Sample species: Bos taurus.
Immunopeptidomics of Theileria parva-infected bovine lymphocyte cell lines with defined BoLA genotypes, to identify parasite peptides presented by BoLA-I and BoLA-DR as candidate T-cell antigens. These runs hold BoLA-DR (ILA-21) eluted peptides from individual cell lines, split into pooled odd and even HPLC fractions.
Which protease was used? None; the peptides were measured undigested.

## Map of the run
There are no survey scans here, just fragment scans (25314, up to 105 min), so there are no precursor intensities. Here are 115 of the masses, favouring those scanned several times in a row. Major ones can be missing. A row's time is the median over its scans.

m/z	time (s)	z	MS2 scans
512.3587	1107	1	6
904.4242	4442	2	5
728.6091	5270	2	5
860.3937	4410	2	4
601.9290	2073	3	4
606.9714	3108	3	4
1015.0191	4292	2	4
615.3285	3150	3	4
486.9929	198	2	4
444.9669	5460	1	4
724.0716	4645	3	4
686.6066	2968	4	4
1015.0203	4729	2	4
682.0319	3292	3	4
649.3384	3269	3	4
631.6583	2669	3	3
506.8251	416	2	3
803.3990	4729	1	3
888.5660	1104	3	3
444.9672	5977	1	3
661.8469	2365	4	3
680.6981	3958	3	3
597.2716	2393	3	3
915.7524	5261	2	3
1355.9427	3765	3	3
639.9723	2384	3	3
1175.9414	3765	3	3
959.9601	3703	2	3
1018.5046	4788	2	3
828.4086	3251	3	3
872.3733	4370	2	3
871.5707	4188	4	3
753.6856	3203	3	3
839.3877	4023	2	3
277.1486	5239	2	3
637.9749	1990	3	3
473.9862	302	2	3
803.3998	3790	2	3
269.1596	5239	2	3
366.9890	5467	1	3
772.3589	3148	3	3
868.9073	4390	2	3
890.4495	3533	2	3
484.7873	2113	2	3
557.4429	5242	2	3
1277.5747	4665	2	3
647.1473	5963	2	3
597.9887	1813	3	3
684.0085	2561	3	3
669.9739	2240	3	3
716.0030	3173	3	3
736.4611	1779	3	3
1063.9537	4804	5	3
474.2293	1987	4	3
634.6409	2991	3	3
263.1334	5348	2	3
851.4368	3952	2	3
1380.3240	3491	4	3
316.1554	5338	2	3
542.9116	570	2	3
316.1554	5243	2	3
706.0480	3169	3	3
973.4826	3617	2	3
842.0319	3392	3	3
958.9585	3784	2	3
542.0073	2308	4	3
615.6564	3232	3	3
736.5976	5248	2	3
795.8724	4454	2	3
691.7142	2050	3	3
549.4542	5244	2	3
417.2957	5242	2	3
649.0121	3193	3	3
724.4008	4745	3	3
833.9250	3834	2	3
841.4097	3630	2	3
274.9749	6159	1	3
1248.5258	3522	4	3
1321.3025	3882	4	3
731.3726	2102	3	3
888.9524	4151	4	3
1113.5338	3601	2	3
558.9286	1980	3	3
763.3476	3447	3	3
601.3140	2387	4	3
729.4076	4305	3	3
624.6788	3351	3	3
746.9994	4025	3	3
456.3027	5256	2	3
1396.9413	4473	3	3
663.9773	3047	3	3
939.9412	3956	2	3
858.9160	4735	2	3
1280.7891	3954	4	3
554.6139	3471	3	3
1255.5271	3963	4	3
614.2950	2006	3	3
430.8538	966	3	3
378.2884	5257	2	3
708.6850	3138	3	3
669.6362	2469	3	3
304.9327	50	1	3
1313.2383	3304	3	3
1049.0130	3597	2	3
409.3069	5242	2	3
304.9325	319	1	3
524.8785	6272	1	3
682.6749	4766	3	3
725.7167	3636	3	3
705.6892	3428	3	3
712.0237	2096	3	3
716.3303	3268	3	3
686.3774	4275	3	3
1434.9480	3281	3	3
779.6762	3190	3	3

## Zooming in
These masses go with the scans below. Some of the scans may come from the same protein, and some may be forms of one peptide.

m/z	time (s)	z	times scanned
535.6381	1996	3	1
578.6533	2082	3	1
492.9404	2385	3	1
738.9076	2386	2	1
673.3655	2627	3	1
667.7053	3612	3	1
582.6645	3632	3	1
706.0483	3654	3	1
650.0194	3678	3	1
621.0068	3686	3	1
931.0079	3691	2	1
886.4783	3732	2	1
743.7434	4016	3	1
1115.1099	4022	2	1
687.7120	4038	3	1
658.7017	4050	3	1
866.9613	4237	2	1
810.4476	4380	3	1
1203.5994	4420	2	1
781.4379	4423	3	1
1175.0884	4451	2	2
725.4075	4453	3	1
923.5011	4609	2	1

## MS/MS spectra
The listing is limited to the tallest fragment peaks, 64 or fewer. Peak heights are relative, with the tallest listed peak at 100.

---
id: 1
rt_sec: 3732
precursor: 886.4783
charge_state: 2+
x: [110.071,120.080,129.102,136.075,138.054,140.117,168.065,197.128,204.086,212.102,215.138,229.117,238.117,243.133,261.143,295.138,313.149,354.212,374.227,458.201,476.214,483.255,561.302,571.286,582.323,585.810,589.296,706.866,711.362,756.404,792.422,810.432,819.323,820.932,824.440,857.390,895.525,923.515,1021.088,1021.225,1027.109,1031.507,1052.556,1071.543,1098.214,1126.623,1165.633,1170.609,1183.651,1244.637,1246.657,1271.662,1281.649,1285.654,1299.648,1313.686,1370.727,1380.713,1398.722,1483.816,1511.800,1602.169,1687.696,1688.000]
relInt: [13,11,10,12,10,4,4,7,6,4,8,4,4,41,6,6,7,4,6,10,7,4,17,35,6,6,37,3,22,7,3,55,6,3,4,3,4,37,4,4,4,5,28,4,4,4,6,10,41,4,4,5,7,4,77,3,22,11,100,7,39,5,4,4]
Fragment ions: 261.143 is y2 +EI, 374.227 is y3 +I, 1183.651 is y10, 212.102 is b3 +GPG, 313.149 is b4 +T, 476.214 is b5 +Y, 589.296 is b6 +I, 1071.543 is b10, 1170.609 is b11 +V, 585.810 is b11^2+, 1299.648 is b12 +E, 1398.722 is b13 +V, 1511.800 is b14 +I, 756.404 is b14^2+, 820.932 is b15^2+ +E, 243.133 is y2-H2O, 1165.633 is y10-H2O, 295.138 is b4-H2O, 458.201 is b5-H2O, 571.286 is b6-H2O, 1281.649 is b12-H2O, 1380.713 is b13-H2O, 561.302 is a6, 1271.662 is a12, 1370.727 is a13, 1483.816 is a14, 229.117 is internal EV, 354.212 is internal PQK, 483.255 is internal PQKE, 582.323 is internal PQKEV, 711.362 is internal PQKEVE, 136.075 is Y immonium
ID: GPGTYIPQKEVEVIEI, probability 99%
Source protein: Major vault protein (MVP, Q3SYU9)

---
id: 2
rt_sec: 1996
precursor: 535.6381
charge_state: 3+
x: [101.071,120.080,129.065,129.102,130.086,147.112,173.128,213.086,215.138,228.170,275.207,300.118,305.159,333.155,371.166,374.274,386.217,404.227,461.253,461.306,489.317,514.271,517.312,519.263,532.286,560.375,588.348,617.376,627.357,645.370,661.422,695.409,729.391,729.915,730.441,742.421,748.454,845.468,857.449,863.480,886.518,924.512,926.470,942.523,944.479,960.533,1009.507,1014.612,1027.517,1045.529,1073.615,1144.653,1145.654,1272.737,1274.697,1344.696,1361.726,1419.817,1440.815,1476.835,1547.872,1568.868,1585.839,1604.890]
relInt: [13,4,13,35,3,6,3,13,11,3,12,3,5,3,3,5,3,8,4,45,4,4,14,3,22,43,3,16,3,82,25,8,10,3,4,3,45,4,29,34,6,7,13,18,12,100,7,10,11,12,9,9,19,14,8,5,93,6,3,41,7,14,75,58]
Fragment ions: 147.112 is y1 +K, 275.207 is y2 +K, 374.274 is y3 +V, 461.306 is y4 +S, 560.375 is y5 +V, 661.422 is y6 +T, 748.454 is y7 +S, 863.480 is y8 +D, 960.533 is y9 +P, 1073.615 is y10 +L, 1144.653 is y11 +A, 1272.737 is y12 +K, 1419.817 is y13 +F, 1476.835 is y14 +G, 1547.872 is y15 +A, 129.065 is b2 +GA, 333.155 is b4 +GF, 461.253 is b5 +K, 532.286 is b6 +A, 645.370 is b7 +L, 742.421 is b8 +P, 857.449 is b9 +D, 944.479 is b10 +S, 1045.529 is b11 +T, 129.102 is y1-H2O, 130.086 is y1-NH3, 730.441 is y7-H2O, 845.468 is y8-H2O, 942.523 is y9-H2O, 514.271 is b6-H2O, 627.357 is b7-H2O, 926.470 is b10-H2O, 1027.517 is b11-H2O, 101.071 is a2, 305.159 is a4, 617.376 is a7, 1604.890 is precursor, 213.086 is internal PD, 228.170 is internal VK, 300.118 is internal PDS, 404.227 is internal AGFK, 120.080 is F immonium
ID: GAGFKALPDSTVSVKK, probability 99%
Source protein: Next to BRCA1 gene 1 protein (NBR1, A6QQS9)

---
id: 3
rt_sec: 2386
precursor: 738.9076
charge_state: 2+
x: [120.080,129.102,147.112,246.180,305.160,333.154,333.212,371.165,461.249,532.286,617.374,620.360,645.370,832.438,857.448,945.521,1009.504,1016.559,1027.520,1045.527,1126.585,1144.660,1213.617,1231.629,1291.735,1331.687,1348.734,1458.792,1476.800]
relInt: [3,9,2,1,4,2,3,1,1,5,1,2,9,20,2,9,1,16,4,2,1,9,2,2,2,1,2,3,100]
Against scan 2, the neutral mass is about 128.09 Da lighter. The peaks in common include that scan's b4, b5, b6, b7, b9, b11 and y1. Moved by the same mass: scan 2's y3 to 246.180 (y2 here), y4 to 333.212 (y3 here), y7 to 620.360 (y6 here), y9 to 832.438 (y8 here), y10 to 945.521 (y9 here).
Fragment ions: 147.112 is y1 +K, 246.180 is y2 +V, 333.212 is y3 +S, 620.360 is y6 +STV, 832.438 is y8 +PD, 945.521 is y9 +L, 1016.559 is y10 +A, 1144.660 is y11 +K, 1348.734 is y13 +GF, 333.154 is b4, 461.249 is b5 +K, 532.286 is b6 +A, 645.370 is b7 +L, 857.448 is b9 +PD, 1045.527 is b11 +ST, 1231.629 is b13 +VS, 129.102 is y1-H2O, 1027.520 is b11-H2O, 1126.585 is b12-H2O, 1213.617 is b13-H2O, 305.160 is a4, 617.374 is a7, 1476.800 is precursor, 120.080 is F immonium
ID: GAGFKALPDSTVSVK, probability 99%
Source protein: Next to BRCA1 gene 1 protein (NBR1, A6QQS9)

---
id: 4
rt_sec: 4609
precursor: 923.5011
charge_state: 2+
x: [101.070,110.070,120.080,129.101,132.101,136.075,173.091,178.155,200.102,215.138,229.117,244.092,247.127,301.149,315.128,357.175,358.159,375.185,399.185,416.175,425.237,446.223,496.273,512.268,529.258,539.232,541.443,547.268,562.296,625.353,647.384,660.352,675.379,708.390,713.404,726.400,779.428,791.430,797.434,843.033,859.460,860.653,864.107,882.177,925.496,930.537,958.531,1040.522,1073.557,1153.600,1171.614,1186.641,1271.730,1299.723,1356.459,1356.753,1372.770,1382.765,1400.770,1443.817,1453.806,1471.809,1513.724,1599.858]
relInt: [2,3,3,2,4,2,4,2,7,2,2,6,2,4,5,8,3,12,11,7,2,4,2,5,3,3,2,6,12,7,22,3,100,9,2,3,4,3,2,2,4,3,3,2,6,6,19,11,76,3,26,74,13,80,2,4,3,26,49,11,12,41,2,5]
Fragment ions: 132.101 is y1 +L, 247.127 is y2 +D, 375.185 is y3 +Q, 446.223 is y4 +A, 547.268 is y5 +T, 660.352 is y6 +L, 1171.614 is y11, 562.296 is b4, 675.379 is b5 +I, 859.460 is b7 +PS, 958.531 is b8 +V, 1073.557 is b9 +D, 1186.641 is b10 +L, 1299.723 is b11 +L, 1400.770 is b12 +T, 1471.809 is b13 +A, 1599.858 is b14 +Q, 229.117 is y2-H2O, 357.175 is y3-H2O, 358.159 is y3-NH3, 529.258 is y5-H2O, 1153.600 is y11-H2O, 1382.765 is b12-H2O, 1453.806 is b13-H2O, 791.430 is b14-H2O^2+, 647.384 is a5, 930.537 is a8, 1271.730 is a11, 1372.770 is a12, 1443.817 is a13, 173.091 is internal TA, 200.102 is internal AQ, 215.138 is internal LT, 244.092 is internal QD, 301.149 is internal TAQ, 315.128 is internal AQD, 399.185 is internal PSVD, 416.175 is internal TAQD, 512.268 is internal PSVDL, 625.353 is internal PSVDLL, 101.070 is Q immonium, 136.075 is Y immonium
ID: RELYIPSVDLLTAQDL, probability 99%
Source protein: Next to BRCA1 gene 1 protein (NBR1, A6QQS9)

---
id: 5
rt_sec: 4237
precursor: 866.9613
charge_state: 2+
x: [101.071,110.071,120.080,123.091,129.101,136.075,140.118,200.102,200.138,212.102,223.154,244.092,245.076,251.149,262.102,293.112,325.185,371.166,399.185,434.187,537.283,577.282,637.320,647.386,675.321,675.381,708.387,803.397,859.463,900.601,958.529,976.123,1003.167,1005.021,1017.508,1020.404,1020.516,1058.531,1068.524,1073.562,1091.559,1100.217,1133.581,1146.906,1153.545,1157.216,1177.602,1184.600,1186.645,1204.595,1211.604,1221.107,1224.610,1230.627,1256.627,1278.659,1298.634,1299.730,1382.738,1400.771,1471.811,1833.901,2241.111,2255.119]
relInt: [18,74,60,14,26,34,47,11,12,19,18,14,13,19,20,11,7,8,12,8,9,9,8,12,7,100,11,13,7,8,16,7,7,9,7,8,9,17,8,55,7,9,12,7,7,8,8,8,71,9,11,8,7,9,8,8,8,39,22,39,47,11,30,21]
Compared with scan 4, this peptide measures about 113.08 Da lighter. Recurring here: scan 4's b5, b7, b8, b9, b10, b11, b12 and b13. Moved by the same mass: scan 4's y3 to 262.102 (y2 here), y5 to 434.187 (y4 here), y11 to 1058.531 (y10 here).
Fragment ions: 262.102 is y2 +QD, 434.187 is y4 +TA, 1058.531 is y10, 675.381 is b5, 859.463 is b7 +PS, 958.529 is b8 +V, 1073.562 is b9 +D, 537.283 is b9^2+, 1186.645 is b10 +L, 1299.730 is b11 +L, 1400.771 is b12 +T, 1471.811 is b13 +A, 244.092 is y2-H2O, 245.076 is y2-NH3, 647.386 is a5, 200.102 is internal AQ, 399.185 is internal PSVD, 101.071 is Q immonium, 136.075 is Y immonium
ID: RELYIPSVDLLTAQD, probability 99%
Source protein: Next to BRCA1 gene 1 protein (NBR1, A6QQS9)

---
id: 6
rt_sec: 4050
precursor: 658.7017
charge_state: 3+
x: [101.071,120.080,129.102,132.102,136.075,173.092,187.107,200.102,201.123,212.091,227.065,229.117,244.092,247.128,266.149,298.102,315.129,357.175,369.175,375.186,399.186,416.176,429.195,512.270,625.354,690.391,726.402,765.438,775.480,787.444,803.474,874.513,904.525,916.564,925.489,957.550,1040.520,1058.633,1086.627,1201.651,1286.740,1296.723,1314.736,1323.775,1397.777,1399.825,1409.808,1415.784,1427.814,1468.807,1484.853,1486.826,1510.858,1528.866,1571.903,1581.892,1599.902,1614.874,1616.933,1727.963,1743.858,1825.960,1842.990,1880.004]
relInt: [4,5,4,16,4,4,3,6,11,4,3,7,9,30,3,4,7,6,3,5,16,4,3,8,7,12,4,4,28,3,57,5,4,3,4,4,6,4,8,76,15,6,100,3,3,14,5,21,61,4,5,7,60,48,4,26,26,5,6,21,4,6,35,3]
Against scan 4, the neutral mass is about 128.10 Da heavier. Shared peaks include that scan's y1, y2 and y3. Moved by the same mass: scan 4's b4 to 690.391 (b5 here), b5 to 803.474 (b6 here), b8 to 1086.627 (b9 here), b9 to 1201.651 (b10 here), b10 to 1314.736 (b11 here).
Fragment ions: 132.102 is y1 +L, 247.128 is y2 +D, 375.186 is y3 +Q, 690.391 is b5, 803.474 is b6 +I, 1086.627 is b9 +PSV, 1201.651 is b10 +D, 1314.736 is b11 +L, 1427.814 is b12 +L, 1528.866 is b13 +T, 1599.902 is b14 +A, 1727.963 is b15 +Q, 1842.990 is b16 +D, 229.117 is y2-H2O, 357.175 is y3-H2O, 429.195 is y4-NH3, 1296.723 is b11-H2O, 1409.808 is b12-H2O, 1510.858 is b13-H2O, 1581.892 is b14-H2O, 1825.960 is b16-NH3, 775.480 is a6, 1058.633 is a9, 1286.740 is a11, 1399.825 is a12, 1571.903 is a14, 173.092 is internal TA, 187.107 is internal SV, 200.102 is internal AQ, 244.092 is internal QD, 315.129 is internal AQD, 399.186 is internal PSVD, 416.176 is internal TAQD, 512.270 is internal PSVDL, 625.354 is internal PSVDLL, 101.071 is Q immonium, 136.075 is Y immonium
ID: KRELYIPSVDLLTAQDL, probability 99%
Source protein: Next to BRCA1 gene 1 protein (NBR1, A6QQS9)

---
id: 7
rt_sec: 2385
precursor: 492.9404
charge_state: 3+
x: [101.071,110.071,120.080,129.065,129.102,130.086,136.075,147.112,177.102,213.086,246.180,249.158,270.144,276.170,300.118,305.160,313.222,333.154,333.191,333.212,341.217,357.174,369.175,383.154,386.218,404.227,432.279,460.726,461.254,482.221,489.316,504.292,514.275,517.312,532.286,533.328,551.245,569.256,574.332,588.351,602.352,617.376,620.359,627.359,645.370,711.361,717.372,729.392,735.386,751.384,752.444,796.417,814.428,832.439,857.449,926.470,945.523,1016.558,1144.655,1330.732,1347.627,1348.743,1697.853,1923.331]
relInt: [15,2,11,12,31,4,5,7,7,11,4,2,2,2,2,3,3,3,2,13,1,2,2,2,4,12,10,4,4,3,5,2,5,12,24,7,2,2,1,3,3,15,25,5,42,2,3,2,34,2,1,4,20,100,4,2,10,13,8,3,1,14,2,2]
Same neutral mass as scan 3, at another charge and at about the same time. Recurring here: scan 3's y2, y3, y6, y8, y9, y10, y11 and y13.
Fragment ions: 147.112 is y1 +K, 246.180 is y2 +V, 333.212 is y3 +S, 432.279 is y4 +V, 533.328 is y5 +T, 620.359 is y6 +S, 735.386 is y7 +D, 832.439 is y8 +P, 945.523 is y9 +L, 1016.558 is y10 +A, 1144.655 is y11 +K, 1348.743 is y13 +GF, 129.065 is b2 +GA, 333.154 is b4 +GF, 461.254 is b5 +K, 532.286 is b6 +A, 645.370 is b7 +L, 857.449 is b9 +PD, 129.102 is y1-H2O, 130.086 is y1-NH3, 602.352 is y6-H2O, 717.372 is y7-H2O, 814.428 is y8-H2O, 1330.732 is y13-H2O, 514.275 is b6-H2O, 627.359 is b7-H2O, 926.470 is b10-H2O, 101.071 is a2, 305.160 is a4, 504.292 is a6, 617.376 is a7, 213.086 is internal PD, 276.170 is internal FK, 300.118 is internal PDS, 313.222 is internal KAL, 333.191 is internal GFK, 404.227 is internal AGFK, 120.080 is F immonium
ID: GAGFKALPDSTVSVK, probability 99%
Source protein: Next to BRCA1 gene 1 protein (NBR1, A6QQS9)

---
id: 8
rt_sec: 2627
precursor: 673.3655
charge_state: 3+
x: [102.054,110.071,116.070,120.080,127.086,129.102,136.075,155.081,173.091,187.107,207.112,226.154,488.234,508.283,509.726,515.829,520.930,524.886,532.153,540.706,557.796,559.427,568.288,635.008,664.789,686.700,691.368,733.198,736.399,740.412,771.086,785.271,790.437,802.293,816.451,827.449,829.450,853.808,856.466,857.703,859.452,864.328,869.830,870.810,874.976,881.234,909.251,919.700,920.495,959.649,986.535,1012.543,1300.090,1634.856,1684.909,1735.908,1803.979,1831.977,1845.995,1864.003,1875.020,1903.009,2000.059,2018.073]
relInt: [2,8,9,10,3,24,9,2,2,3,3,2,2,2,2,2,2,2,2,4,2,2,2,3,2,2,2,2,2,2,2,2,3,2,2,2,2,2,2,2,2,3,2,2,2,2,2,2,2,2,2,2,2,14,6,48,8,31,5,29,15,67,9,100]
Fragment ions: 116.070 is y1 +P, 187.107 is y2 +A, 736.399 is y12^2+, 1634.856 is y13 +Y, 1735.908 is y14 +T, 1864.003 is y15 +K, 155.081 is b2 +GP, 1684.909 is b14, 1831.977 is b15 +F, 1903.009 is b16 +A, 859.452 is y14-H2O^2+, 1845.995 is y15-H2O, 127.086 is a2, 1803.979 is a15, 1875.020 is a16, 2018.073 is precursor, 226.154 is internal PK, 102.054 is E immonium, 120.080 is F immonium, 136.075 is Y immonium
ID: GPKTYIRQDNERILFAP, probability 90%
Source protein: Major vault protein (MVP, Q3SYU9)

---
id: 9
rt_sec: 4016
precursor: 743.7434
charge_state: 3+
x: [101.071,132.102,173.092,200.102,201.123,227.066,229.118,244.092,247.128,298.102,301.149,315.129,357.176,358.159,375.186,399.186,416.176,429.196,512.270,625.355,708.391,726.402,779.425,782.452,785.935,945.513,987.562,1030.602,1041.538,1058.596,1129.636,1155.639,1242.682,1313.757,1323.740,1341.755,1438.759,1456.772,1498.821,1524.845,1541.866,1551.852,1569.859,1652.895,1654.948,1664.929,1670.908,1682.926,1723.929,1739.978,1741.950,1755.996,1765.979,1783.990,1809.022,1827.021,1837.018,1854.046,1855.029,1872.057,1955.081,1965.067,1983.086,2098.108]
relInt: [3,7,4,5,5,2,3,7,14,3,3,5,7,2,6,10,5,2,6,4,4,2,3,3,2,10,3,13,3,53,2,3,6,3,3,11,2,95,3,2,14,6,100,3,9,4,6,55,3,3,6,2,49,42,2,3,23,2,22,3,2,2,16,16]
Against scan 6, this peptide measures about 255.13 Da heavier. Recurring here: that scan's y1, y2 and y3. Moved by the same mass: scan 6's b5 to 945.513 (b8 here), b6 to 1058.596 (b9 here), b9 to 1341.755 (b12 here), b10 to 1456.772 (b13 here), b11 to 1569.859 (b14 here).
Fragment ions: 132.102 is y1 +L, 247.128 is y2 +D, 375.186 is y3 +Q, 782.452 is b7, 945.513 is b8 +Y, 1058.596 is b9 +I, 1155.639 is b10 +P, 1242.682 is b11 +S, 1341.755 is b12 +V, 1456.772 is b13 +D, 1569.859 is b14 +L, 1783.990 is b16 +LT, 1855.029 is b17 +A, 1983.086 is b18 +Q, 2098.108 is b19 +D, 229.118 is y2-H2O, 357.176 is y3-H2O, 358.159 is y3-NH3, 429.196 is y4-NH3, 1323.740 is b12-H2O, 1438.759 is b13-H2O, 1551.852 is b14-H2O, 1664.929 is b15-H2O, 1765.979 is b16-H2O, 1837.018 is b17-H2O, 1965.067 is b18-H2O, 1030.602 is a9, 1313.757 is a12, 1541.866 is a14, 1755.996 is a16, 1827.021 is a17, 1955.081 is a18, 173.092 is internal TA, 200.102 is internal AQ, 244.092 is internal QD, 301.149 is internal TAQ, 315.129 is internal AQD, 399.186 is internal PSVD, 416.176 is internal TAQD, 512.270 is internal PSVDL, 625.355 is internal PSVDLL, 101.071 is Q immonium
ID: APSKRELYIPSVDLLTAQDL, probability 99%
Source protein: Next to BRCA1 gene 1 protein (NBR1, A6QQS9)

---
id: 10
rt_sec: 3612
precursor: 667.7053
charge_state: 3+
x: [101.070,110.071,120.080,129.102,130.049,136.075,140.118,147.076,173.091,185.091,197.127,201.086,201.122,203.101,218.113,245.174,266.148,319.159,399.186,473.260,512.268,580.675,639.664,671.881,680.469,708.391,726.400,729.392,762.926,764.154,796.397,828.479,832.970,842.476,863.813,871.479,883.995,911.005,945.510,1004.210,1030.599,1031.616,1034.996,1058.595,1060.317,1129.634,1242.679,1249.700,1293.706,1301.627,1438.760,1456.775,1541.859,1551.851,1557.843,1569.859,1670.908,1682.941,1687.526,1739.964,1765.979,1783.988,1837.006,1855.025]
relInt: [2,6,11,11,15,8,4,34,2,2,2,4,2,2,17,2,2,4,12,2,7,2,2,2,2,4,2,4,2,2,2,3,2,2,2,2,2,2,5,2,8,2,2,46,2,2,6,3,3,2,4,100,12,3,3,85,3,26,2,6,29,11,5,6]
Relative to scan 9, this peptide measures about 228.11 Da lighter. Recurring here: scan 9's b8, b9, b11, b13, b14, b16 and b17. Shifted by that mass: scan 9's y3 to 147.076 (y1 here).
Fragment ions: 147.076 is y1 +Q, 218.113 is y2 +A, 319.159 is y3 +T, 945.510 is b8, 473.260 is b8^2+, 1058.595 is b9 +I, 1242.679 is b11 +PS, 1456.775 is b13 +VD, 1569.859 is b14 +L, 1682.941 is b15 +L, 1783.988 is b16 +T, 1855.025 is b17 +A, 130.049 is y1-NH3, 201.086 is y2-NH3, 1438.760 is b13-H2O, 1551.851 is b14-H2O, 832.970 is b15-H2O^2+, 1765.979 is b16-H2O, 1837.006 is b17-H2O, 1030.599 is a9, 1541.859 is a14, 173.091 is internal TA, 185.091 is internal PS, 399.186 is internal PSVD, 512.268 is internal PSVDL, 101.070 is Q immonium, 136.075 is Y immonium
ID: APSKRELYIPSVDLLTAQ, probability 90%
Source protein: Next to BRCA1 gene 1 protein (NBR1, A6QQS9)

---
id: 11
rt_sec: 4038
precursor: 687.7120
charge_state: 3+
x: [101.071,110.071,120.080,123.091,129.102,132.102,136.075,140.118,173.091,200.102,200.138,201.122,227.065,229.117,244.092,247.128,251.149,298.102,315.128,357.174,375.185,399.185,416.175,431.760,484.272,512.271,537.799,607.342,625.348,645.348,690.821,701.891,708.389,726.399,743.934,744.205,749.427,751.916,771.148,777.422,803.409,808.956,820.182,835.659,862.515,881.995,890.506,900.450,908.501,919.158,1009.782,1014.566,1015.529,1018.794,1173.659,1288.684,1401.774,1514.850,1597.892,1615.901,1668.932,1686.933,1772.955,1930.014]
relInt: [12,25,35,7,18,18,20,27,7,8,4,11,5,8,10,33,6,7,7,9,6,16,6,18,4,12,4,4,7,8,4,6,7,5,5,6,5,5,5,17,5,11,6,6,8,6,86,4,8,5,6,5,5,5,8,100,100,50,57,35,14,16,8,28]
Relative to scan 6, this peptide measures about 87.03 Da heavier. The peaks in common include scan 6's y1, y2 and y3. Moved by the same mass: that scan's b5 to 777.422 (b6 here), b6 to 890.506 (b7 here), b9 to 1173.659 (b10 here), b10 to 1288.684 (b11 here), b11 to 1401.774 (b12 here).
Fragment ions: 132.102 is y1 +L, 247.128 is y2 +D, 375.185 is y3 +Q, 777.422 is b6, 890.506 is b7 +I, 537.799 is b9^2+ +PS, 1173.659 is b10 +V, 1288.684 is b11 +D, 1401.774 is b12 +L, 1514.850 is b13 +L, 1615.901 is b14 +T, 1686.933 is b15 +A, 1930.014 is b17 +QD, 229.117 is y2-H2O, 357.174 is y3-H2O, 1597.892 is b14-H2O, 1668.932 is b15-H2O, 749.427 is a6, 862.515 is a7, 173.091 is internal TA, 200.102 is internal AQ, 244.092 is internal QD, 315.128 is internal AQD, 399.185 is internal PSVD, 416.175 is internal TAQD, 512.271 is internal PSVDL, 625.348 is internal PSVDLL, 101.071 is Q immonium, 136.075 is Y immonium
ID: SKRELYIPSVDLLTAQDL, probability 99%
Source protein: Next to BRCA1 gene 1 protein (NBR1, A6QQS9)

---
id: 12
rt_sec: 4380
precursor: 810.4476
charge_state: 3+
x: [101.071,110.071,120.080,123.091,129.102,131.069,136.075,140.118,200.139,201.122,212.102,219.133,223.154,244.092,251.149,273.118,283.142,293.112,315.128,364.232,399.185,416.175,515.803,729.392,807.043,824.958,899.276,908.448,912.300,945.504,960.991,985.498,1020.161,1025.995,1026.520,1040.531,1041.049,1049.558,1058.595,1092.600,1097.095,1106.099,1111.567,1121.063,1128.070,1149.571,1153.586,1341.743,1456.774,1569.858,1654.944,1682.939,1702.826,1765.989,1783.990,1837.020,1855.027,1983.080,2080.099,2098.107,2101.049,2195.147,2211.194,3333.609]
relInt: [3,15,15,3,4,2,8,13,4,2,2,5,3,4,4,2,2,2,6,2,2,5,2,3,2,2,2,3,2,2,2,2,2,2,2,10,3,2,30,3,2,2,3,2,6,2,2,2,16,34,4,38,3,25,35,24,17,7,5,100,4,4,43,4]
Compared with scan 9, the neutral mass is about 200.11 Da heavier. Shared peaks include that scan's b9, b12, b13, b14, b16, b17, b18 and b19.
Fragment ions: 219.133 is y2 +LS, 945.504 is b8, 1058.595 is b9 +I, 1341.743 is b12 +PSV, 1456.774 is b13 +D, 1569.858 is b14 +L, 1682.939 is b15 +L, 1783.990 is b16 +T, 1855.027 is b17 +A, 1983.080 is b18 +Q, 2098.107 is b19 +D, 1049.558 is b19^2+, 2211.194 is b20 +L, 1106.099 is b20^2+, 201.122 is y2-H2O, 1765.989 is b16-H2O, 1837.020 is b17-H2O, 2080.099 is b19-H2O, 1041.049 is b19-NH3^2+, 1097.095 is b20-H2O^2+, 1654.944 is a15, 244.092 is internal QD, 315.128 is internal AQD, 399.185 is internal PSVD, 416.175 is internal TAQD, 101.071 is Q immonium, 136.075 is Y immonium
ID: APSKRELYIPSVDLLTAQDLLS, probability 99%
Source protein: Next to BRCA1 gene 1 protein (NBR1, A6QQS9)

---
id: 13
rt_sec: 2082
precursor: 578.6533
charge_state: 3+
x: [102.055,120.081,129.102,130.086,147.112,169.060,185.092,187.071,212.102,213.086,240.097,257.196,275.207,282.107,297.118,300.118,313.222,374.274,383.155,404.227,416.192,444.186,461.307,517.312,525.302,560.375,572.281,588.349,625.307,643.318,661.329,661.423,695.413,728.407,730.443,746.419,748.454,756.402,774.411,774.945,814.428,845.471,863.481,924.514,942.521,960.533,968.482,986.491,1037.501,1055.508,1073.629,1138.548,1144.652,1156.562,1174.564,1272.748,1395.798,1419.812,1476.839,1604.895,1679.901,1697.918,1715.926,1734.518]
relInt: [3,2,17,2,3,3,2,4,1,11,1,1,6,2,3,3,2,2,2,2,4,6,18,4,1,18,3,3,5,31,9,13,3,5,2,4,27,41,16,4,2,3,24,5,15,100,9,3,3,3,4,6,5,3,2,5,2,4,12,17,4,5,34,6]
Relative to scan 2, this peptide measures about 129.05 Da heavier. Shared peaks include that scan's y6, y7, y8, y9, y11, y12, y13 and y14. Shifted by that mass: scan 2's b6 to 661.329 (b7 here), b7 to 774.411 (b8 here), b9 to 986.491 (b10 here), b11 to 1174.564 (b12 here).
Fragment ions: 147.112 is y1 +K, 275.207 is y2 +K, 374.274 is y3 +V, 461.307 is y4 +S, 560.375 is y5 +V, 661.423 is y6 +T, 748.454 is y7 +S, 863.481 is y8 +D, 960.533 is y9 +P, 1144.652 is y11 +AL, 1272.748 is y12 +K, 1419.812 is y13 +F, 1476.839 is y14 +G, 1604.895 is y16 +GA, 187.071 is b2 +EG, 661.329 is b7, 774.411 is b8 +L, 986.491 is b10 +PD, 1174.564 is b12 +ST, 129.102 is y1-H2O, 130.086 is y1-NH3, 257.196 is y2-H2O, 730.443 is y7-H2O, 845.471 is y8-H2O, 942.521 is y9-H2O, 169.060 is b2-H2O, 240.097 is b3-H2O, 297.118 is b4-H2O, 444.186 is b5-H2O, 572.281 is b6-H2O, 643.318 is b7-H2O, 756.402 is b8-H2O, 968.482 is b10-H2O, 1055.508 is b11-H2O, 1156.562 is b12-H2O, 102.055 is a1, 746.419 is a8, 185.092 is internal PD-CO, 213.086 is internal PD, 282.107 is internal PDS-H2O, 300.118 is internal PDS, 313.222 is internal KAL, 404.227 is internal AGFK, 120.081 is F immonium
ID: EGAGFKALPDSTVSVKK, probability 99%
Source protein: Next to BRCA1 gene 1 protein (NBR1, A6QQS9)

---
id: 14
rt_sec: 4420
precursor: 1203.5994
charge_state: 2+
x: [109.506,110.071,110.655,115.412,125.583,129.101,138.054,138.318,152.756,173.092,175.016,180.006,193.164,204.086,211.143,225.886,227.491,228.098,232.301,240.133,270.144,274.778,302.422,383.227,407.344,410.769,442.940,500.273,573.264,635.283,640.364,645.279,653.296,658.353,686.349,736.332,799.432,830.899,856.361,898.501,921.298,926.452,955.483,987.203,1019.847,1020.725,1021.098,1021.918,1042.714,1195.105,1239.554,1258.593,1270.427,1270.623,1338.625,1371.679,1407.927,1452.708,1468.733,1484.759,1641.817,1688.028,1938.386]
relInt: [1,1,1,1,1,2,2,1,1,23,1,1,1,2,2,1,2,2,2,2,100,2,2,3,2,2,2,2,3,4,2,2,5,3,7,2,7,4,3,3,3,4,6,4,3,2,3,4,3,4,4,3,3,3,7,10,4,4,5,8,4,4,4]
Fragment ions: 173.092 is y2 +PG, 270.144 is y3 +P, 383.227 is y4 +L, 640.364 is y6 +KE, 955.483 is y8 +WE, 653.296 is b6, 1239.554 is b11, 1338.625 is b12 +V, 240.133 is b3-H2O, 635.283 is b6-H2O, 211.143 is internal LP, 500.273 is internal EKEL, 573.264 is internal WEKE
ID: IGSTYMLTQDEVLWEKELPPG, probability 90%
Source protein: Major vault protein (MVP, Q3SYU9)

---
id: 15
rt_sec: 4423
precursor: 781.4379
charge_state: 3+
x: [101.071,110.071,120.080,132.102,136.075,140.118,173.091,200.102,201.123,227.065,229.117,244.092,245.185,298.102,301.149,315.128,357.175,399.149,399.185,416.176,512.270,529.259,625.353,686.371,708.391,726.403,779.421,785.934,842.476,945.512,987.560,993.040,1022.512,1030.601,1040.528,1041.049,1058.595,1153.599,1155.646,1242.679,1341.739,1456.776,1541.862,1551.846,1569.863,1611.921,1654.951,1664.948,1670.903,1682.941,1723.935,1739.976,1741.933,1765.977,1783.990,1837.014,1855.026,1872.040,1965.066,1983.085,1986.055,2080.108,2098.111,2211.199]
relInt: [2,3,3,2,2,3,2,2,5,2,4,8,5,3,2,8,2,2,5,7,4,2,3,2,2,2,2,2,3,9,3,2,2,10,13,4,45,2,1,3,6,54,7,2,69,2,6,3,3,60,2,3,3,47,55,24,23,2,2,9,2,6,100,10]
Compared with scan 12, the neutral mass is about 87.03 Da lighter. The peaks in common include scan 12's b13, b14, b15, b16, b17, b18, b19 and b20. Moved by the same mass: that scan's y2 to 132.102 (y1 here).
Fragment ions: 132.102 is y1 +L, 245.185 is y2 +L, 945.512 is b8, 1058.595 is b9 +I, 1155.646 is b10 +P, 1242.679 is b11 +S, 1341.739 is b12 +V, 1456.776 is b13 +D, 1569.863 is b14 +L, 1682.941 is b15 +L, 1783.990 is b16 +T, 1855.026 is b17 +A, 1983.085 is b18 +Q, 2098.111 is b19 +D, 2211.199 is b20 +L, 1551.846 is b14-H2O, 1765.977 is b16-H2O, 1837.014 is b17-H2O, 1965.066 is b18-H2O, 2080.108 is b19-H2O, 1041.049 is b19-NH3^2+, 1030.601 is a9, 1541.862 is a14, 1654.951 is a15, 173.091 is internal TA, 200.102 is internal AQ, 201.123 is internal DL-CO, 229.117 is internal DL, 244.092 is internal QD, 301.149 is internal TAQ, 315.128 is internal AQD, 357.175 is internal QDL, 399.185 is internal PSVD, 416.176 is internal TAQD, 512.270 is internal PSVDL, 625.353 is internal PSVDLL, 101.071 is Q immonium, 136.075 is Y immonium
ID: APSKRELYIPSVDLLTAQDLL, probability 99%
Source protein: Next to BRCA1 gene 1 protein (NBR1, A6QQS9)

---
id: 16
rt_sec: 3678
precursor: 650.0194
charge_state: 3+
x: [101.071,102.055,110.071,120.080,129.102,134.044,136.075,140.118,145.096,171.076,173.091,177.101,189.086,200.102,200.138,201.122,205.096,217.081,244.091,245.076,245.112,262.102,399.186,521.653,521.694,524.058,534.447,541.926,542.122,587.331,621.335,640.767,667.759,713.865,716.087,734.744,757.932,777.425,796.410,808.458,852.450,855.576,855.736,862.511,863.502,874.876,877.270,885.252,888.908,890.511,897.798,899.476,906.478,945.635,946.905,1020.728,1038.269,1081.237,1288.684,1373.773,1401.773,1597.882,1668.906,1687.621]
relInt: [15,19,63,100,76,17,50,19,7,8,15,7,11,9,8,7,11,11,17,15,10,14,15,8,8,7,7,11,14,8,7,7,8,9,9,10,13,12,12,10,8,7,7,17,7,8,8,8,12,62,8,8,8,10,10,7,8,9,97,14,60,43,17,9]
Against scan 11, the neutral mass is about 113.08 Da lighter. Recurring here: scan 11's b6, b7, b11 and b12. Shifted by that mass: scan 11's y3 to 262.102 (y2 here).
Fragment ions: 134.044 is y1 +D, 262.102 is y2 +Q, 777.425 is b6, 890.511 is b7 +I, 587.331 is b10^2+ +PSV, 1288.684 is b11 +D, 1401.773 is b12 +L, 757.932 is b13^2+ +L, 808.458 is b14^2+ +T, 244.091 is y2-H2O, 245.076 is y2-NH3, 1597.882 is b14-H2O, 1668.906 is b15-H2O, 899.476 is b16-NH3^2+, 862.511 is a7, 1373.773 is a12, 399.186 is internal PSVD, 101.071 is Q immonium, 102.055 is E immonium, 136.075 is Y immonium
ID: SKRELYIPSVDLLTAQD, probability 98%
Source protein: Next to BRCA1 gene 1 protein (NBR1, A6QQS9)

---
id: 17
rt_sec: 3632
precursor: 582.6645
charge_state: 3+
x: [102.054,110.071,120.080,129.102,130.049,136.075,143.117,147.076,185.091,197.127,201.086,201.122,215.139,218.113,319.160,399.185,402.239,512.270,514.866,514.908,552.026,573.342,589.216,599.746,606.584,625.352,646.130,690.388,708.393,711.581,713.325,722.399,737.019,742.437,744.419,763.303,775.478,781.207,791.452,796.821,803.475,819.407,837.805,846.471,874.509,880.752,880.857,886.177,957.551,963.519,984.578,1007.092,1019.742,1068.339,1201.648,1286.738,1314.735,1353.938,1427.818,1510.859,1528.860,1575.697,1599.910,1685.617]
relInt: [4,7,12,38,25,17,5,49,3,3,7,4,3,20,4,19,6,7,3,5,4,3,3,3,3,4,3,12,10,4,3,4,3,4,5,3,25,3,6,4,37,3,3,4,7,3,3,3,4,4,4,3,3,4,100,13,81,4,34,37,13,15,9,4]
Against scan 6, the neutral mass is about 228.11 Da lighter. Shared peaks include that scan's b5, b6, b10, b11, b12, b13 and b14. Shifted by that mass: that scan's y3 to 147.076 (y1 here).
Fragment ions: 147.076 is y1 +Q, 218.113 is y2 +A, 319.160 is y3 +T, 690.388 is b5, 803.475 is b6 +I, 402.239 is b6^2+, 1201.648 is b10, 1314.735 is b11 +L, 1427.818 is b12 +L, 1528.860 is b13 +T, 1599.910 is b14 +A, 130.049 is y1-NH3, 201.086 is y2-NH3, 1510.859 is b13-H2O, 791.452 is b14-H2O^2+, 775.478 is a6, 1286.738 is a11, 185.091 is internal PS, 197.127 is internal LT-H2O, 215.139 is internal LT, 399.185 is internal PSVD, 512.270 is internal PSVDL, 625.352 is internal PSVDLL, 102.054 is E immonium, 136.075 is Y immonium
ID: KRELYIPSVDLLTAQ, probability 99%
Source protein: Next to BRCA1 gene 1 protein (NBR1, A6QQS9)

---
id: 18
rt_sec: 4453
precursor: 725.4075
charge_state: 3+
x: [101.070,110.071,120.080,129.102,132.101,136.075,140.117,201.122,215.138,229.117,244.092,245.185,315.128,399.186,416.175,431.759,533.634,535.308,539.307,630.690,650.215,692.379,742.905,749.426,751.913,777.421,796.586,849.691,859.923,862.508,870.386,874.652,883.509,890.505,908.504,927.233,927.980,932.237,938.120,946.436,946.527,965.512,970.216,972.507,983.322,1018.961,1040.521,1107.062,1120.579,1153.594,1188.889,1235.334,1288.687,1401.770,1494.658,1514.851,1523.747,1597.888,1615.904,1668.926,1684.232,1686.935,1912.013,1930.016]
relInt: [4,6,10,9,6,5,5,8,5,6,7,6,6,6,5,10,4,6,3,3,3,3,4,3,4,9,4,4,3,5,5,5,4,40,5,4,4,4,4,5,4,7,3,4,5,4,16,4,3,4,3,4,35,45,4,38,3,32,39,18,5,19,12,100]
Against scan 11, this peptide measures about 113.09 Da heavier. Recurring here: that scan's b7, b11, b12, b13, b14, b15, b17 and y1.
Fragment ions: 132.101 is y1 +L, 245.185 is y2 +L, 777.421 is b6, 890.505 is b7 +I, 1288.687 is b11, 1401.770 is b12 +L, 1514.851 is b13 +L, 1615.904 is b14 +T, 1686.935 is b15 +A, 1930.016 is b17 +QD, 965.512 is b17^2+, 692.379 is b12-H2O^2+, 1597.888 is b14-H2O, 1668.926 is b15-H2O, 1912.013 is b17-H2O, 749.426 is a6, 862.508 is a7, 201.122 is internal DL-CO, 215.138 is internal LT, 229.117 is internal DL, 244.092 is internal QD, 315.128 is internal AQD, 399.186 is internal PSVD, 416.175 is internal TAQD, 101.070 is Q immonium, 136.075 is Y immonium
ID: SKRELYIPSVDLLTAQDLL, probability 98%
Source protein: Next to BRCA1 gene 1 protein (NBR1, A6QQS9)

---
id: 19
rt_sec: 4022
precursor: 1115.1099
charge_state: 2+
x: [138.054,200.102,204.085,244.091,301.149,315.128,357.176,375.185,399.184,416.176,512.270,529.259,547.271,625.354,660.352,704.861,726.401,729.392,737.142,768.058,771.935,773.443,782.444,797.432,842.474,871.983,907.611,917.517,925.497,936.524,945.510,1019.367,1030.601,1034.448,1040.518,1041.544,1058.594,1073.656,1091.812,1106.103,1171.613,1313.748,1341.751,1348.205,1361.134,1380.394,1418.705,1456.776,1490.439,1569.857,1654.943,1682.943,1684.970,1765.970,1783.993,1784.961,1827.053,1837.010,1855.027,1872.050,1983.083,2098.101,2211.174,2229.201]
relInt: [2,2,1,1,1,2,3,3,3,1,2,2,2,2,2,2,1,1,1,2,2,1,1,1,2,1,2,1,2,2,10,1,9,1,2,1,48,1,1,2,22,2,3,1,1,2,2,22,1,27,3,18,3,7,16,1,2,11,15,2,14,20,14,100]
Same neutral mass as scan 9, at another charge and at about the same time. Shared peaks include that scan's b12, b13, b14, b16, b17, b18, b19 and y3.
Fragment ions: 375.185 is y3 +QDL, 547.271 is y5 +TA, 660.352 is y6 +L, 773.443 is y7 +L, 1171.613 is y11, 782.444 is b7, 945.510 is b8 +Y, 1058.594 is b9 +I, 1341.751 is b12 +PSV, 1456.776 is b13 +D, 1569.857 is b14 +L, 1682.943 is b15 +L, 1783.993 is b16 +T, 1855.027 is b17 +A, 1983.083 is b18 +Q, 2098.101 is b19 +D, 357.176 is y3-H2O, 529.259 is y5-H2O, 1765.970 is b16-H2O, 1837.010 is b17-H2O, 917.517 is a8, 1030.601 is a9, 1313.748 is a12, 1654.943 is a15, 1106.103 is precursor-H2O^2+, 2229.201 is precursor, 200.102 is internal AQ, 244.091 is internal QD, 301.149 is internal TAQ, 315.128 is internal AQD, 399.184 is internal PSVD, 416.176 is internal TAQD, 512.270 is internal PSVDL, 625.354 is internal PSVDLL
ID: APSKRELYIPSVDLLTAQDL, probability 99%
Source protein: Next to BRCA1 gene 1 protein (NBR1, A6QQS9)

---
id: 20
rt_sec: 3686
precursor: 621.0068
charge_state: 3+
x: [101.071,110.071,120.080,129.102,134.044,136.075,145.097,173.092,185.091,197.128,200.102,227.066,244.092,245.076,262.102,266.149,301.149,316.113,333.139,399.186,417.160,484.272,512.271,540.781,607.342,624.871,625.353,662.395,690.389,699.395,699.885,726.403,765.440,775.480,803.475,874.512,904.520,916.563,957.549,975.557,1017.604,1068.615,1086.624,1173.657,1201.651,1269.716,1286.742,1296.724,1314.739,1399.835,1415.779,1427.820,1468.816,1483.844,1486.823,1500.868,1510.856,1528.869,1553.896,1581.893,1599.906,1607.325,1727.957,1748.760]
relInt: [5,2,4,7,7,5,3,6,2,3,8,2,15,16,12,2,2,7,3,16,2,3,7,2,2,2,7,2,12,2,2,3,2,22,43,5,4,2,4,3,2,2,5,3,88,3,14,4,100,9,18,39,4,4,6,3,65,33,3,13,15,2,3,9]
Against scan 16, the neutral mass is about 87.04 Da lighter. Recurring here: scan 16's y1 and y2. Shifted by that mass: that scan's b6 to 690.389 (b5 here), b7 to 803.475 (b6 here), b11 to 1201.651 (b10 here), b12 to 1314.739 (b11 here).
Fragment ions: 134.044 is y1 +D, 262.102 is y2 +Q, 333.139 is y3 +A, 690.389 is b5, 803.475 is b6 +I, 1086.624 is b9 +PSV, 1201.651 is b10 +D, 1314.739 is b11 +L, 1427.820 is b12 +L, 1528.869 is b13 +T, 1599.906 is b14 +A, 1727.957 is b15 +Q, 244.092 is y2-H2O, 245.076 is y2-NH3, 316.113 is y3-NH3, 417.160 is y4-NH3, 1068.615 is b9-H2O, 1296.724 is b11-H2O, 1510.856 is b13-H2O, 1581.893 is b14-H2O, 662.395 is a5, 775.480 is a6, 1173.657 is a10, 1286.742 is a11, 1399.835 is a12, 1500.868 is a13, 145.097 is internal TA-CO, 173.092 is internal TA, 185.091 is internal PS, 200.102 is internal AQ, 301.149 is internal TAQ, 399.186 is internal PSVD, 512.271 is internal PSVDL, 625.353 is internal PSVDLL, 101.071 is Q immonium, 136.075 is Y immonium
ID: KRELYIPSVDLLTAQD, probability 99%
Source protein: Next to BRCA1 gene 1 protein (NBR1, A6QQS9)

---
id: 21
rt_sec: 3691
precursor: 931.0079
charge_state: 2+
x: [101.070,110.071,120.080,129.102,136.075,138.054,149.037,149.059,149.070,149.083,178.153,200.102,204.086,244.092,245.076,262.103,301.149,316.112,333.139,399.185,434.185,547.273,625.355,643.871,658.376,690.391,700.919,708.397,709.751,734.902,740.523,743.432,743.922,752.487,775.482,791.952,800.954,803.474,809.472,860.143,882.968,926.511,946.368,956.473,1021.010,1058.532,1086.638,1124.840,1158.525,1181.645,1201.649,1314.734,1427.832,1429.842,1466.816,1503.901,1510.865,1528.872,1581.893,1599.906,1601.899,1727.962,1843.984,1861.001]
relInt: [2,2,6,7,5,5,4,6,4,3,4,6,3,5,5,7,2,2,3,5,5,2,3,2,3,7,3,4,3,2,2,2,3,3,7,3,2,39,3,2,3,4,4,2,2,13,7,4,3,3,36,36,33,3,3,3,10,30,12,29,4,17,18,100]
The same neutral mass as scan 20, at another charge and at about the same time. Shared peaks include scan 20's b10, b11, b12, b13, b14, b15, y2 and y3.
Fragment ions: 262.103 is y2 +QD, 333.139 is y3 +A, 434.185 is y4 +T, 547.273 is y5 +L, 1058.532 is y10, 690.391 is b5, 803.474 is b6 +I, 1086.638 is b9 +PSV, 1201.649 is b10 +D, 1314.734 is b11 +L, 1427.832 is b12 +L, 1528.872 is b13 +T, 1599.906 is b14 +A, 1727.962 is b15 +Q, 244.092 is y2-H2O, 245.076 is y2-NH3, 316.112 is y3-NH3, 1510.865 is b13-H2O, 1581.893 is b14-H2O, 791.952 is b14-NH3^2+, 775.482 is a6, 1861.001 is precursor, 200.102 is internal AQ, 301.149 is internal TAQ, 399.185 is internal PSVD, 625.355 is internal PSVDLL, 101.070 is Q immonium, 136.075 is Y immonium
ID: KRELYIPSVDLLTAQD, probability 99%
Source protein: Next to BRCA1 gene 1 protein (NBR1, A6QQS9)

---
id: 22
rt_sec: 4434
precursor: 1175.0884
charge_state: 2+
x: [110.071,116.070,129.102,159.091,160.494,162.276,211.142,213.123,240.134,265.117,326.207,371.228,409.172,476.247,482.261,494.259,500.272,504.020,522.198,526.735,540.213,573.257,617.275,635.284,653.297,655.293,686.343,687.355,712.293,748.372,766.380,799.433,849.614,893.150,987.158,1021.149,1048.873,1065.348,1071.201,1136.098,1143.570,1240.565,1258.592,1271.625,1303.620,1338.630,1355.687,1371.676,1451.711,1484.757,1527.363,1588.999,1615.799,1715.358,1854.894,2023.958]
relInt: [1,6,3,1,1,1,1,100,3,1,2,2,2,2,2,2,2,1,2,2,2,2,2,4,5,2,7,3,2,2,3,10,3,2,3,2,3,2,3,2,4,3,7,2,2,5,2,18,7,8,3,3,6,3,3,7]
Compared with scan 14, the neutral mass is about 57.02 Da lighter. Recurring here: scan 14's b6 and b12. Moved by the same mass: scan 14's y2 to 116.070 (y1 here), y3 to 213.123 (y2 here), y4 to 326.207 (y3 here).
Fragment ions: 116.070 is y1 +P, 213.123 is y2 +P, 326.207 is y3 +L, 653.297 is b6, 766.380 is b7 +L, 1338.630 is b12, 1451.711 is b13 +L, 2023.958 is b17, 240.134 is b3-H2O, 635.284 is b6-H2O, 748.372 is b7-H2O, 211.142 is internal LP, 265.117 is internal TY, 371.228 is internal KEL, 409.172 is internal GSTY, 500.272 is internal EKEL, 159.091 is W immonium
ID: IGSTYMLTQDEVLWEKELPP, probability 90%
Source protein: Major vault protein (MVP, Q3SYU9)

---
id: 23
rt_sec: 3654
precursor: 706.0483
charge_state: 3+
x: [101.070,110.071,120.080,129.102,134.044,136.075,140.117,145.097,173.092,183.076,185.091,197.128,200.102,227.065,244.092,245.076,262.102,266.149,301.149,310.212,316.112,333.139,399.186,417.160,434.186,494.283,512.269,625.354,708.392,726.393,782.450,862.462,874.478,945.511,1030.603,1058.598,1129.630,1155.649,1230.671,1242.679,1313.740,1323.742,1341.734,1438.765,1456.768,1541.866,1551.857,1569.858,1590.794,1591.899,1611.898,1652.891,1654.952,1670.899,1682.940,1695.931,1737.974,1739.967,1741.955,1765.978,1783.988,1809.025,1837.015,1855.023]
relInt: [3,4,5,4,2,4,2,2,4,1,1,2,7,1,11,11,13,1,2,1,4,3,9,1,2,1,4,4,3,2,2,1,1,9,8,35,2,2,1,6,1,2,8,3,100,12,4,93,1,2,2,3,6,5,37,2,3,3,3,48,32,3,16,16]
Relative to scan 19, the neutral mass is about 113.08 Da lighter. The peaks in common include that scan's b7, b8, b9, b13, b14, b15, b16 and b17. Shifted by that mass: scan 19's y3 to 262.102 (y2 here), y5 to 434.186 (y4 here).
Fragment ions: 134.044 is y1 +D, 262.102 is y2 +Q, 333.139 is y3 +A, 434.186 is y4 +T, 782.450 is b7, 945.511 is b8 +Y, 1058.598 is b9 +I, 1155.649 is b10 +P, 1242.679 is b11 +S, 1456.768 is b13 +VD, 1569.858 is b14 +L, 1682.940 is b15 +L, 1783.988 is b16 +T, 1855.023 is b17 +A, 244.092 is y2-H2O, 245.076 is y2-NH3, 316.112 is y3-NH3, 417.160 is y4-NH3, 1323.742 is b12-H2O, 1438.765 is b13-H2O, 1551.857 is b14-H2O, 1765.978 is b16-H2O, 1837.015 is b17-H2O, 1030.603 is a9, 1541.866 is a14, 1654.952 is a15, 145.097 is internal TA-CO, 173.092 is internal TA, 185.091 is internal PS, 200.102 is internal AQ, 301.149 is internal TAQ, 399.186 is internal PSVD, 512.269 is internal PSVDL, 625.354 is internal PSVDLL, 101.070 is Q immonium, 136.075 is Y immonium
ID: APSKRELYIPSVDLLTAQD, probability 99%
Source protein: Next to BRCA1 gene 1 protein (NBR1, A6QQS9)

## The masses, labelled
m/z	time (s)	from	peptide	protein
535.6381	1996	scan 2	GAGFKALPDSTVSVKK	NBR1
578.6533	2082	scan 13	EGAGFKALPDSTVSVKK	NBR1
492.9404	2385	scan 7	GAGFKALPDSTVSVK	NBR1
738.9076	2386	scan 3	GAGFKALPDSTVSVK	NBR1
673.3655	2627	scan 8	GPKTYIRQDNERILFAP	MVP
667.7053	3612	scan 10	APSKRELYIPSVDLLTAQ	NBR1
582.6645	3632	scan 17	KRELYIPSVDLLTAQ	NBR1
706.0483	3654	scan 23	APSKRELYIPSVDLLTAQD	NBR1
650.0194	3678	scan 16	SKRELYIPSVDLLTAQD	NBR1
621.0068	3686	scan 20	KRELYIPSVDLLTAQD	NBR1
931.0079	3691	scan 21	KRELYIPSVDLLTAQD	NBR1
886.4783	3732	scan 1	GPGTYIPQKEVEVIEI	MVP
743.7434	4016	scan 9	APSKRELYIPSVDLLTAQDL	NBR1
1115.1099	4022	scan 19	APSKRELYIPSVDLLTAQDL	NBR1
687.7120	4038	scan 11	SKRELYIPSVDLLTAQDL	NBR1
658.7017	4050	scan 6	KRELYIPSVDLLTAQDL	NBR1
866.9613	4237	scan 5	RELYIPSVDLLTAQD	NBR1
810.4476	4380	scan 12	APSKRELYIPSVDLLTAQDLLS	NBR1
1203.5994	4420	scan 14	IGSTYMLTQDEVLWEKELPPG	MVP
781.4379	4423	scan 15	APSKRELYIPSVDLLTAQDLL	NBR1
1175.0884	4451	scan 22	IGSTYMLTQDEVLWEKELPP	MVP
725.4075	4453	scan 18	SKRELYIPSVDLLTAQDLL	NBR1
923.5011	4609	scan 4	RELYIPSVDLLTAQDL	NBR1

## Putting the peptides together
- Scans 1, 8, 14 and 22: 4 peptides of Major vault protein (MVP, Q3SYU9). These scans cover residues 31-47, 147-162 and 402-422 of its 890 residues.
- Scans 2, 3, 4, 5, 6, 7, 9, 10, 11, 12, 13, 15, 16, 17, 18, 19, 20, 21 and 23: 16 peptides of Next to BRCA1 gene 1 protein (NBR1, A6QQS9). These scans cover residues 540-561 and 611-627 of its 986 residues.